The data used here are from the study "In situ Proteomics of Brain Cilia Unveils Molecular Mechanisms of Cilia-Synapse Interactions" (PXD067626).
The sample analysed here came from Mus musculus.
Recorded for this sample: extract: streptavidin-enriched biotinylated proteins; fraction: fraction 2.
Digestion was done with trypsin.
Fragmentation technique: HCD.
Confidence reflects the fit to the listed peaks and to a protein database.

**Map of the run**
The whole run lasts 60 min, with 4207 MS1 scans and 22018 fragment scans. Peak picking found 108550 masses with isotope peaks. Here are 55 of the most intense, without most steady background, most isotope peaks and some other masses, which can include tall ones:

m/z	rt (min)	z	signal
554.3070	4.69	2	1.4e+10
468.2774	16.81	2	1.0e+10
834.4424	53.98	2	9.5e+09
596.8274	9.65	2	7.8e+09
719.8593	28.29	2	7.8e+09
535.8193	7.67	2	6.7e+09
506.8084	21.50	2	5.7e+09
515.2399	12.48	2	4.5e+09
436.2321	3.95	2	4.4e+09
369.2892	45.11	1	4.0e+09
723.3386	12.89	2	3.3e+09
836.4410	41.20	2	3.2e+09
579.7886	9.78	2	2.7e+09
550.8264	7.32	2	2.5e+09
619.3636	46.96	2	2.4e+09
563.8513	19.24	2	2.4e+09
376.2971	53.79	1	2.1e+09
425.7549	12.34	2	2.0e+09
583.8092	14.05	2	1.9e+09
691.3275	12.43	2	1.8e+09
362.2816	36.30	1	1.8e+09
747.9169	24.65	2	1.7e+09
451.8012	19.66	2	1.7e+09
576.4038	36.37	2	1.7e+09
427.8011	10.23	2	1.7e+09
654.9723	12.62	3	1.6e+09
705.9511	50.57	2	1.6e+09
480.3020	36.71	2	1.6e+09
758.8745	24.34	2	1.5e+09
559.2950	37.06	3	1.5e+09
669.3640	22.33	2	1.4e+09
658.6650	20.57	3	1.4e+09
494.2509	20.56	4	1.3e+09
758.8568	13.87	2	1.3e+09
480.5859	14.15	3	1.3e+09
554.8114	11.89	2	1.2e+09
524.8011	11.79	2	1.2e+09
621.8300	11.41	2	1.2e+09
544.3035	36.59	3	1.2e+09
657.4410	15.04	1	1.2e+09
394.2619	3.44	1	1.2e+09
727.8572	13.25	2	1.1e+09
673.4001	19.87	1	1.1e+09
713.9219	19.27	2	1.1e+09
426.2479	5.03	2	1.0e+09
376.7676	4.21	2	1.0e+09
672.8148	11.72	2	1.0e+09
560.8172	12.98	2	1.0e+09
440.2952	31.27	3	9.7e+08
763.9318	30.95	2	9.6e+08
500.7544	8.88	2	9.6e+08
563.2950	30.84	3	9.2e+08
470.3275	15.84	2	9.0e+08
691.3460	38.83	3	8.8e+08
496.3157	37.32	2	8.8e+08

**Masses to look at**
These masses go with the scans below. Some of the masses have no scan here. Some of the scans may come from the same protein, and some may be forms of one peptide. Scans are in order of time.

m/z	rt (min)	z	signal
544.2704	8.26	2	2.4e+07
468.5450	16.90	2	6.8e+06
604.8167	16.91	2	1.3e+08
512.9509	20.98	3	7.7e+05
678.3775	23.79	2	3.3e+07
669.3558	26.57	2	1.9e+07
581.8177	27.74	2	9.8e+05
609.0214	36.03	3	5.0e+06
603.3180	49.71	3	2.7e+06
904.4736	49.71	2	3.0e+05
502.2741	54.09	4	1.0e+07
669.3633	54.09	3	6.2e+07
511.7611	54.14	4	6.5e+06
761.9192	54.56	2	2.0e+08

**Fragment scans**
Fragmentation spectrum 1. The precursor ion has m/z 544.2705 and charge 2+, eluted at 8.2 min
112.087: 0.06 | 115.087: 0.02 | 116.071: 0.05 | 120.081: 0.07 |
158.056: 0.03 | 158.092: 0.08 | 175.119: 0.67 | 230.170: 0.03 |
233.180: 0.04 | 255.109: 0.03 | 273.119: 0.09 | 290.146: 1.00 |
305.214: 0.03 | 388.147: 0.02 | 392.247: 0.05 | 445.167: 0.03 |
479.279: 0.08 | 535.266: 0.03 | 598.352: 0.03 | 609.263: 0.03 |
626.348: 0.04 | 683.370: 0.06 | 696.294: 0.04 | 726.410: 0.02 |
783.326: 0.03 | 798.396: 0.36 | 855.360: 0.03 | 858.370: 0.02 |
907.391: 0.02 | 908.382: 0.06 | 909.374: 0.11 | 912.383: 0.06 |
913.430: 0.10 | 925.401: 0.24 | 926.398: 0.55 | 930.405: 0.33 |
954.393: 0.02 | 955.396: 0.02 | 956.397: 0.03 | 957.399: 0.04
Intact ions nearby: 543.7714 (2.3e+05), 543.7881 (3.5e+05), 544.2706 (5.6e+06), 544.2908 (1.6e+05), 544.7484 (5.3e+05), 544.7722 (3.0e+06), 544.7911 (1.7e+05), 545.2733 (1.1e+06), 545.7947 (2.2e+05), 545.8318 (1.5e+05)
Interpretation: [+304.2071]-SSFGDDR
Chance of being right: 99%
Close rivals: none found
Fragment ions:
- y1+, 175.12
- y2+, 290.15
- y5+, 609.26
- y6+, 696.29
- b1+, 392.25
- b2+, 479.28
- b3+, 626.35
- b4+, 683.37
- b5+, 798.40
- b6+, 913.43
- y1-NH3+, 158.09
- y2-NH3+, 273.12
- y3-NH3+, 388.15
- y4-NH3+, 445.17
- a3+, 598.35
- precursor-H2O++, 535.27
- Imm-R-NH3, 112.09
- Imm-F, 120.08
- cleaved tag, 305.21

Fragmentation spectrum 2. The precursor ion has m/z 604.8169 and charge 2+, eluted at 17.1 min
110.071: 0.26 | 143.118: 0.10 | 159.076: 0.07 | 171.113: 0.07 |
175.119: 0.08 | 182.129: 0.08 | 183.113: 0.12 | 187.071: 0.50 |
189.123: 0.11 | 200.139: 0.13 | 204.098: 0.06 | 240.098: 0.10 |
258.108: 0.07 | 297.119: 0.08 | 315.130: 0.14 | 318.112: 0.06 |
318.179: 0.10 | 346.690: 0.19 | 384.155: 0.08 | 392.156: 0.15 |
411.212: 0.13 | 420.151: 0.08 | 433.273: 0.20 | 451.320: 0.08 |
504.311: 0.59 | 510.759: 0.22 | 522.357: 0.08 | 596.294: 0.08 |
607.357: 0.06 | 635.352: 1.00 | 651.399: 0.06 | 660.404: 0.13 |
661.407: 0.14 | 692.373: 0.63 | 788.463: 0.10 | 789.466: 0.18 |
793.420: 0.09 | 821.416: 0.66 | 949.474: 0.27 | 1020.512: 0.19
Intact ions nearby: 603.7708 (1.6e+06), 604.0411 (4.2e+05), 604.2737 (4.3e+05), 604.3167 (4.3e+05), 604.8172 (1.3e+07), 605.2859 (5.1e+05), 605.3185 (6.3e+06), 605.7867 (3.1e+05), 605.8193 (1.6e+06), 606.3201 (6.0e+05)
Interpretation: [+304.2071]-QAMGEQAVA
Chance of being right: 99%
Close rivals: none found
Fragment ions:
- y2+, 189.12
- b1+, 433.27
- b2+, 504.31
- b3+, 635.35
- b4+, 692.37
- b5+, 821.42
- b6+, 949.47
- b7+, 1020.51
- y2-H2O+, 171.11
- a3+, 607.36
- a5+, 793.42
- int GE-CO, 159.08
- int GE, 187.07
- int EQ-H2O, 240.10
- int EQ, 258.11
- int GEQ-H2O, 297.12
- int GEQ, 315.13
- int MGE, 318.11

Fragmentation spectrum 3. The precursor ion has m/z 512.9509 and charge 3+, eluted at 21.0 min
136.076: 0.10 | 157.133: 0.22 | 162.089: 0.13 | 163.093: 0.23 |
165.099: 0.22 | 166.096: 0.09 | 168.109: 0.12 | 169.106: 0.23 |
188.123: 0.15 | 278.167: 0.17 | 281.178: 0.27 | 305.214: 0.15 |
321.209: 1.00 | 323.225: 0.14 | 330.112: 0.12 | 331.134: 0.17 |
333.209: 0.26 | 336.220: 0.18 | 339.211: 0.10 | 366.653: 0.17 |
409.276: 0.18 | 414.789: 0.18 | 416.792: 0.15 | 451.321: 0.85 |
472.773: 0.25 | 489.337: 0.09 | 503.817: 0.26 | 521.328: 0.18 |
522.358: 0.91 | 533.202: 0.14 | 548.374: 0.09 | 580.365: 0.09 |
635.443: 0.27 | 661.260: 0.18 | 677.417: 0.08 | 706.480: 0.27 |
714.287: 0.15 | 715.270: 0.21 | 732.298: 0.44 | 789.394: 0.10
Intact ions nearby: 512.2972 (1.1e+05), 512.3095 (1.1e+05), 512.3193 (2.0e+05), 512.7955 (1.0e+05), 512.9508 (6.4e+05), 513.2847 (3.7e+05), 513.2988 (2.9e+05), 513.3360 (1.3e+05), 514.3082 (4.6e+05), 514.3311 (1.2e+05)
Interpretation: QAM[+15.9949]GEQAVALAK[+304.2071]
Chance of being right: 99%
Close rivals: none found
Fragment ions:
- y1+, 451.32
- y2+, 522.36
- y3+, 635.44
- y4+, 706.48
- b5+, 533.20
- b6+, 661.26
- b7+, 732.30
- b3-NH3+, 330.11
- b7-H2O+, 714.29
- b7-NH3+, 715.27
- cleaved tag, 305.21

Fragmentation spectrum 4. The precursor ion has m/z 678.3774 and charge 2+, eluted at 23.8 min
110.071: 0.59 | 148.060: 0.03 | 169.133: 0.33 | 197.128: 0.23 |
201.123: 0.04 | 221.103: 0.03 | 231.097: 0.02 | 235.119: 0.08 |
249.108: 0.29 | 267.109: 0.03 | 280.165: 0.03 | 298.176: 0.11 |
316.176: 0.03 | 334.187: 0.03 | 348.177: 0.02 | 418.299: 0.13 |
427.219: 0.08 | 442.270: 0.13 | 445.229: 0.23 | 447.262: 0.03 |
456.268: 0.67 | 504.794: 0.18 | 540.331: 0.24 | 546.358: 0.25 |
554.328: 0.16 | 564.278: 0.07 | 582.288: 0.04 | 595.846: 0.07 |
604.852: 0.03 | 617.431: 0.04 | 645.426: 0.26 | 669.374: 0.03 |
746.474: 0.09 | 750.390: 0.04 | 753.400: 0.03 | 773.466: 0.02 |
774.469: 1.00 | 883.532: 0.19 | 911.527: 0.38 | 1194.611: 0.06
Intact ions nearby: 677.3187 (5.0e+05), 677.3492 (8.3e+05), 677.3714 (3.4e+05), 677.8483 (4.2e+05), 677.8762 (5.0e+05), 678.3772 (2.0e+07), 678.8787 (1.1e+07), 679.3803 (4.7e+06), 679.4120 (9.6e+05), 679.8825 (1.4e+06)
Interpretation: [+304.2071]-LQVEHPVTE
Chance of being right: 99%
Close rivals: none found
Fragment ions:
- y1+, 148.06
- y2+, 249.11
- y3+, 348.18
- y4+, 445.23
- y5+, 582.29
- b1+, 418.30
- b2+, 546.36
- b3+, 645.43
- b4+, 774.47
- b5+, 911.53
- b5++, 456.27
- b6++, 504.79
- b7++, 554.33
- b8++, 604.85
- y2-H2O+, 231.10
- y4-H2O+, 427.22
- y5-H2O+, 564.28
- b5-H2O++, 447.26
- b8-H2O++, 595.85
- a3+, 617.43
- a4+, 746.47
- a5+, 883.53
- precursor-H2O++, 669.37
- int PV-CO, 169.13
- int PV, 197.13
- int VT, 201.12
- int HP, 235.12
- int EH, 267.11
- int PVT-H2O, 280.17
- int PVT, 298.18
- int HPV, 334.19
- Imm-H, 110.07

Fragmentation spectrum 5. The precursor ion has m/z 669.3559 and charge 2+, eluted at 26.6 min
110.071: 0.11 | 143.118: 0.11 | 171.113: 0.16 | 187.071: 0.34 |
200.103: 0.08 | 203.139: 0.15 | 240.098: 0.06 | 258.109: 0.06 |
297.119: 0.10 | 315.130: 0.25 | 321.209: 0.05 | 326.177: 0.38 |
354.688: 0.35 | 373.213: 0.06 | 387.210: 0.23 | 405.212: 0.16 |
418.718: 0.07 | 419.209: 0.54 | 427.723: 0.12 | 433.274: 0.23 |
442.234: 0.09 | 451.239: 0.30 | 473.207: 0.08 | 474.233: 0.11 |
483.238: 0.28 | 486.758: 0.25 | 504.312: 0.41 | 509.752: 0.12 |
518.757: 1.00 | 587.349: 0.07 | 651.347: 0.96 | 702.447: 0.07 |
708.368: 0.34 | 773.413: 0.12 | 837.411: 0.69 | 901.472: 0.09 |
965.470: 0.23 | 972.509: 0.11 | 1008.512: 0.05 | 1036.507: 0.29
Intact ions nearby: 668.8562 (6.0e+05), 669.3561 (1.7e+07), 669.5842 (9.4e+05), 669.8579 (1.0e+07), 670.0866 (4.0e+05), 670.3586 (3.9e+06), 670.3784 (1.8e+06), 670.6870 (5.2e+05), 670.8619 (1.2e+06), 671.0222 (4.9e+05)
Interpretation: [+304.2071]-QAM[+15.9949]GEQAVAL
Chance of being right: 99%
Close rivals: none found
Fragment ions:
- y2+, 203.14
- b1+, 433.27
- b2+, 504.31
- b3+, 651.35
- b4+, 708.37
- b5+, 837.41
- b6+, 965.47
- b7+, 1036.51
- b3-CH4SO+, 587.35
- b5-CH4SO+, 773.41
- b6-CH4SO+, 901.47
- b7-CH4SO+, 972.51
- a7+, 1008.51
- int GEQ-H2O, 297.12
- int GEQ, 315.13

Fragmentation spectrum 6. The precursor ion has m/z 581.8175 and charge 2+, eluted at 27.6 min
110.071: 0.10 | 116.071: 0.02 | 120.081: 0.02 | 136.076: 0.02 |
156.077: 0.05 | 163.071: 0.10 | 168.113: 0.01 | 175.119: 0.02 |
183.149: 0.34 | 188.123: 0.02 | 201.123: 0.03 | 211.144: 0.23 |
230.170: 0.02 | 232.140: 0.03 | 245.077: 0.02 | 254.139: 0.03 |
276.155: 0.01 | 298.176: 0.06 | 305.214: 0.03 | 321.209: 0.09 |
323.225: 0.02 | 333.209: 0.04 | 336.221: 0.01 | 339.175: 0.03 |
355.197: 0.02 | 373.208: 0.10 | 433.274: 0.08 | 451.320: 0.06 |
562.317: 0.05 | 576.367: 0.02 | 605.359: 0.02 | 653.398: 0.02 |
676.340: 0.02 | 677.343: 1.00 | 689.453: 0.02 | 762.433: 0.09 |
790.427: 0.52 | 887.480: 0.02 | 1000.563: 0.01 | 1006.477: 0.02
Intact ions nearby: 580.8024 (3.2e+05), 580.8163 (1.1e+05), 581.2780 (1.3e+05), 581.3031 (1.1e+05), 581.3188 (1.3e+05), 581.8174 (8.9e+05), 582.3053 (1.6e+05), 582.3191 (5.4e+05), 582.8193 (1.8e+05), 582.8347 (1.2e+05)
Interpretation: [+304.2071]-QEDIPISG
Chance of being right: 99%
Close rivals: none found
Fragment ions:
- y2+, 163.07
- y3+, 276.16
- y4+, 373.21
- b1+, 433.27
- b2+, 562.32
- b3+, 677.34
- b4+, 790.43
- b5+, 887.48
- b6+, 1000.56
- y4-H2O+, 355.20
- a4+, 762.43
- int IP-CO, 183.15
- int IS, 201.12
- int IP, 211.14
- int ED, 245.08
- int PIS, 298.18
- cleaved tag, 305.21

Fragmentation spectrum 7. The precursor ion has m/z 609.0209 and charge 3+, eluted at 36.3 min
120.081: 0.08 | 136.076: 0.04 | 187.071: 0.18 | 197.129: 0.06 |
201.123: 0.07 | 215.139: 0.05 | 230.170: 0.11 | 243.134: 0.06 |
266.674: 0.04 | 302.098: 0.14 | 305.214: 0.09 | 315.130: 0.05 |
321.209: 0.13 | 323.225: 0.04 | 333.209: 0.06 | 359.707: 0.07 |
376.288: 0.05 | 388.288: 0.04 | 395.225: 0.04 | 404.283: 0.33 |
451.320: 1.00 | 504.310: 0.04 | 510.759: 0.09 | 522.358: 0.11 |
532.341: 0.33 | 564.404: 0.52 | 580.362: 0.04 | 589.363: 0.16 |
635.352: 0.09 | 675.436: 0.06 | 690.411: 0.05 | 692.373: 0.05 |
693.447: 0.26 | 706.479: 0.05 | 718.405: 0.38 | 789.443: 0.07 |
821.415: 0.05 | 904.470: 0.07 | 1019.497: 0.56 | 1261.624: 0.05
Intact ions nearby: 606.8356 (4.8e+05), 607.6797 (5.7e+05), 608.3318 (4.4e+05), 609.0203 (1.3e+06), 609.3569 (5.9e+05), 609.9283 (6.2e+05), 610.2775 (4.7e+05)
Compared with scan 3, this peptide measures about 288.21 Da heavier. Shared peaks include that scan's y1+, y2+ and y4+. Moved by the same mass: that scan's b5+ to 821.42.
Interpretation: [+304.2071]-QAMGEQAVALAK[+304.2071]
Chance of being right: 99%
Close rivals: none found
Fragment ions:
- y1+, 451.32
- y2+, 522.36
- y4+, 706.48
- b2+, 504.31
- b3+, 635.35
- b4+, 692.37
- b5+, 821.42
- int GEQ, 315.13
- cleaved tag, 305.21

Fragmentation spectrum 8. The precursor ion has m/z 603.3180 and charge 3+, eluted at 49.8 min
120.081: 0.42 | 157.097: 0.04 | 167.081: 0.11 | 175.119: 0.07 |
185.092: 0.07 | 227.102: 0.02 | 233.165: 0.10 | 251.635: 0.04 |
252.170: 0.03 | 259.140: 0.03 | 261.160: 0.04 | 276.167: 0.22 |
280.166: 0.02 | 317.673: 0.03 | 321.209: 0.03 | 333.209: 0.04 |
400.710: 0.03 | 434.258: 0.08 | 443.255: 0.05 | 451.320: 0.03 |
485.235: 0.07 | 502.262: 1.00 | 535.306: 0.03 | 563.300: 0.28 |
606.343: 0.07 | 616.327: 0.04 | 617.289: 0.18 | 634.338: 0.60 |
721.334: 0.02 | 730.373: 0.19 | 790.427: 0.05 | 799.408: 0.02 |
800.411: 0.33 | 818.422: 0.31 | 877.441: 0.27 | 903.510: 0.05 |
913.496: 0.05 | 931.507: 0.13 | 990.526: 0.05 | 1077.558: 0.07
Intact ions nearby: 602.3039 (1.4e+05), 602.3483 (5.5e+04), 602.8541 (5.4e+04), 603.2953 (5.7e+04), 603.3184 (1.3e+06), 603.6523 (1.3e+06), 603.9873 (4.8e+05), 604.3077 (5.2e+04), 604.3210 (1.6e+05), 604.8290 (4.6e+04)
Interpretation: [+304.2071]-EEAPSIFLDPETR
Chance of being right: 99%
Close rivals: none found
Fragment ions:
- y1+, 175.12
- y2+, 276.17
- y4+, 502.26
- y4++, 251.64
- y5+, 617.29
- y6+, 730.37
- y7+, 877.44
- y8+, 990.53
- y9+, 1077.56
- b1+, 434.26
- b2+, 563.30
- b3+, 634.34
- b5+, 818.42
- b6+, 931.51
- y2-NH3+, 259.14
- y4-NH3+, 485.24
- b3-H2O+, 616.33
- b5-H2O+, 800.41
- b6-H2O+, 913.50
- a2+, 535.31
- a3+, 606.34
- a5+, 790.43
- a6+, 903.51
- int PS-CO, 157.10
- int PS-H2O, 167.08
- int PS, 185.09
- int PE, 227.10
- int IF-CO, 233.17
- int IF, 261.16
- Imm-F, 120.08

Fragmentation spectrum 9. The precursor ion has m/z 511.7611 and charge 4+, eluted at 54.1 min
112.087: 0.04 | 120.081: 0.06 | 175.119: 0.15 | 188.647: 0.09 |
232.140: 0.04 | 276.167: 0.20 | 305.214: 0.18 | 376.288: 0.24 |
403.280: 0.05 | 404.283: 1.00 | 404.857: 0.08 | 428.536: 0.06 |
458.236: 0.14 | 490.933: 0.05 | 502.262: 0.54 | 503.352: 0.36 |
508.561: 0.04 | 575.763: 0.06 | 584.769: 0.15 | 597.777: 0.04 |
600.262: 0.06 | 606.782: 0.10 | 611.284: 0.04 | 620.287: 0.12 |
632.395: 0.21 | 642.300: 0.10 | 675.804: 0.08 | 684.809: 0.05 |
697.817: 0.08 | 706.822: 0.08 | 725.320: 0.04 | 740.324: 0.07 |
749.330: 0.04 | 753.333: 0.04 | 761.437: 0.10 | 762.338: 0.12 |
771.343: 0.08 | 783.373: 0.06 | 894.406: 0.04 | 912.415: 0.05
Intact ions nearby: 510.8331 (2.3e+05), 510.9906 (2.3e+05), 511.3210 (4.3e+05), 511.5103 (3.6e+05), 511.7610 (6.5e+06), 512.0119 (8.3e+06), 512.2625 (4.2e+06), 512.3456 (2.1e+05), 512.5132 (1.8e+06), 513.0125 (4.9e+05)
Against scan 8, this peptide measures about 236.08 Da heavier. Shared peaks include that scan's y1+, y2+ and y4+.
Interpretation: [+304.2071]-VVEEAPSIFLDPETR and a calcium ion in place of two protons (+37.947 Da), position not fixed by the fragments
Chance of being right: 90%
Close rivals: none found
Fragment ions:
- y1+, 175.12
- y2+, 276.17
- y4+, 502.26
- y10++, 606.78
- y11++, 642.30
- y12++, 706.82
- y13++, 771.34
- b1+, 404.28
- b2+, 503.35
- b3+, 632.40
- b4+, 761.44
- y10-H2O++, 597.78
- y12-H2O++, 697.82
- y13-H2O++, 762.34
- a1+, 376.29
- Imm-R-NH3, 112.09
- Imm-F, 120.08
- cleaved tag, 305.21

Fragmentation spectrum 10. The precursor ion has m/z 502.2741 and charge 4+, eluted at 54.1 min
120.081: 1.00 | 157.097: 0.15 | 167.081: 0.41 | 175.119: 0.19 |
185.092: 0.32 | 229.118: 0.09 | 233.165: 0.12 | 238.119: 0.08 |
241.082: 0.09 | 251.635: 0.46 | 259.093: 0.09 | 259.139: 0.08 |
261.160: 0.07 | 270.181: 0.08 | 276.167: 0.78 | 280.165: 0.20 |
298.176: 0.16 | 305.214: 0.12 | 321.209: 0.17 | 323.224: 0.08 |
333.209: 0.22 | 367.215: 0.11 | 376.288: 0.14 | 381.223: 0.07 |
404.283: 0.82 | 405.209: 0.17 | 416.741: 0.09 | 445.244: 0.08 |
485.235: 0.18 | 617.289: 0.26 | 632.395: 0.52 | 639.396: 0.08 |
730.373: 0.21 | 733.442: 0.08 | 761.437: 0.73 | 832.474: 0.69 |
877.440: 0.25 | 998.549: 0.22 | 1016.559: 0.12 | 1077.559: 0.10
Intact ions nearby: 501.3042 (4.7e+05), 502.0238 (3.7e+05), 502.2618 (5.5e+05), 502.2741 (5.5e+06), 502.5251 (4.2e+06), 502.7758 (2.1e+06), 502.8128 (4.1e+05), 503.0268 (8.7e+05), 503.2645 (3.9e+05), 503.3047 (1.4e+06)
Relative to scan 9, the neutral mass is about 37.95 Da lighter. Recurring here: scan 9's b1+, b3+, b4+, y1+ and y2+.
Interpretation: [+304.2071]-VVEEAPSIFLDPETR
Chance of being right: 99%
Close rivals: none found
Fragment ions:
- y1+, 175.12
- y2+, 276.17
- y3+, 405.21
- y4++, 251.64
- y5+, 617.29
- y6+, 730.37
- y7+, 877.44
- y9+, 1077.56
- b1+, 404.28
- b3+, 632.40
- b4+, 761.44
- b5+, 832.47
- b7+, 1016.56
- y2-NH3+, 259.14
- y4-NH3+, 485.24
- b7-H2O+, 998.55
- a1+, 376.29
- a4+, 733.44
- int PS-CO, 157.10
- int PS-H2O, 167.08
- int PS, 185.09
- int VE, 229.12
- int IF-CO, 233.17
- int EE-H2O, 241.08
- int EE, 259.09
- int IF, 261.16
- int PSI-H2O, 280.17
- int PSI, 298.18
- int PSIF, 445.24
- Imm-F, 120.08
- cleaved tag, 305.21

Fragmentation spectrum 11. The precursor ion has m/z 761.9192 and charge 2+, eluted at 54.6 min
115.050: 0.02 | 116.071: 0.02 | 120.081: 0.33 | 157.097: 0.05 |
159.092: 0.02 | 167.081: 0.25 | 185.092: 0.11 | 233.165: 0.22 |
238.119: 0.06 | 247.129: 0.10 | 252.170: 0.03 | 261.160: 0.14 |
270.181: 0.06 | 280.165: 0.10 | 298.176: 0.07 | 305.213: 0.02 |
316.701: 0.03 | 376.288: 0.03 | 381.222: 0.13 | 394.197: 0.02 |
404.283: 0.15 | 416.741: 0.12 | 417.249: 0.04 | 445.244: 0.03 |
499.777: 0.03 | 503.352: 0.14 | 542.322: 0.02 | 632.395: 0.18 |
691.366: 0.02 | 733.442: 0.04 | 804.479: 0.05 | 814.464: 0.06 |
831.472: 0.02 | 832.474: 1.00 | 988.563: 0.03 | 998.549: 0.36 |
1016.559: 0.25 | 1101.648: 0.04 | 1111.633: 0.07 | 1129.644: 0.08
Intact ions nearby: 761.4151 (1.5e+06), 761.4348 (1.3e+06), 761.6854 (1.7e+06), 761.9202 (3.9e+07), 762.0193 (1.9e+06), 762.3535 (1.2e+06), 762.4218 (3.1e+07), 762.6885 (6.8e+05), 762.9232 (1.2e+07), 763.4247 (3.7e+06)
Compared with scan 10, this peptide measures about 483.24 Da lighter. Shared peaks include scan 10's b1+, b3+, b5+ and b7+. Moved by the same mass: scan 10's y6+ to 247.13 (y2+ here), y7+ to 394.20 (y3+ here).
Interpretation: [+304.2071]-VVEEAPSIFLD
Chance of being right: 99%
Close rivals: none found
Fragment ions:
- y2+, 247.13
- y3+, 394.20
- y6+, 691.37
- b1+, 404.28
- b2+, 503.35
- b3+, 632.40
- b5+, 832.47
- b7+, 1016.56
- b8+, 1129.64
- b5-H2O+, 814.46
- b7-H2O+, 998.55
- b8-H2O+, 1111.63
- a1+, 376.29
- a5+, 804.48
- a7+, 988.56
- a8+, 1101.65
- int PS-CO, 157.10
- int PS-H2O, 167.08
- int PS, 185.09
- int IF-CO, 233.17
- int IF, 261.16
- int PSI-H2O, 280.17
- int PSI, 298.18
- int PSIF, 445.24
- Imm-F, 120.08
- cleaved tag, 305.21

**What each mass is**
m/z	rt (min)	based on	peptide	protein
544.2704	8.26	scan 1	[+304.2071]-SSFGDDR	Pcca
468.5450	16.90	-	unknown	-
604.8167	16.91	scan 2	[+304.2071]-QAMGEQAVA	Pcca
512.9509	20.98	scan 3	QAM[+15.9949]GEQAVALAK[+304.2071]	Pcca
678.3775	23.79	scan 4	[+304.2071]-LQVEHPVTE	Pcca (or a close relative)
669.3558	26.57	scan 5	[+304.2071]-QAM[+15.9949]GEQAVAL	Pcca
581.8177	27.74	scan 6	[+304.2071]-QEDIPISG	Pcca
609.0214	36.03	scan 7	[+304.2071]-QAMGEQAVALAK[+304.2071]	Pcca
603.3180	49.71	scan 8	[+304.2071]-EEAPSIFLDPETR	Pcca
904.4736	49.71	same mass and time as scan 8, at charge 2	[+304.2071]-EEAPSIFLDPETR	Pcca
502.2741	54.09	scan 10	[+304.2071]-VVEEAPSIFLDPETR	Pcca
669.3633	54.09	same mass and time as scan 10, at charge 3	[+304.2071]-VVEEAPSIFLDPETR	Pcca
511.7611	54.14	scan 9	[+304.2071]-VVEEAPSIFLDPETR + a calcium ion in place of two protons (+37.947 Da) (site open)	Pcca
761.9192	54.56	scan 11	[+304.2071]-VVEEAPSIFLD	Pcca

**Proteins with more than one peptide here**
- Scans 1, 2, 3, 4, 5, 6, 7, 8, 9, 10 and 11: 9 peptides of Propionyl-CoA carboxylase alpha chain, mitochondrial (Pcca, Q91ZA3). These scans cover residues 247-253, 295-321, 350-358 and 382-389 of its 724 residues. 1 of the peptides could also come from a close relative.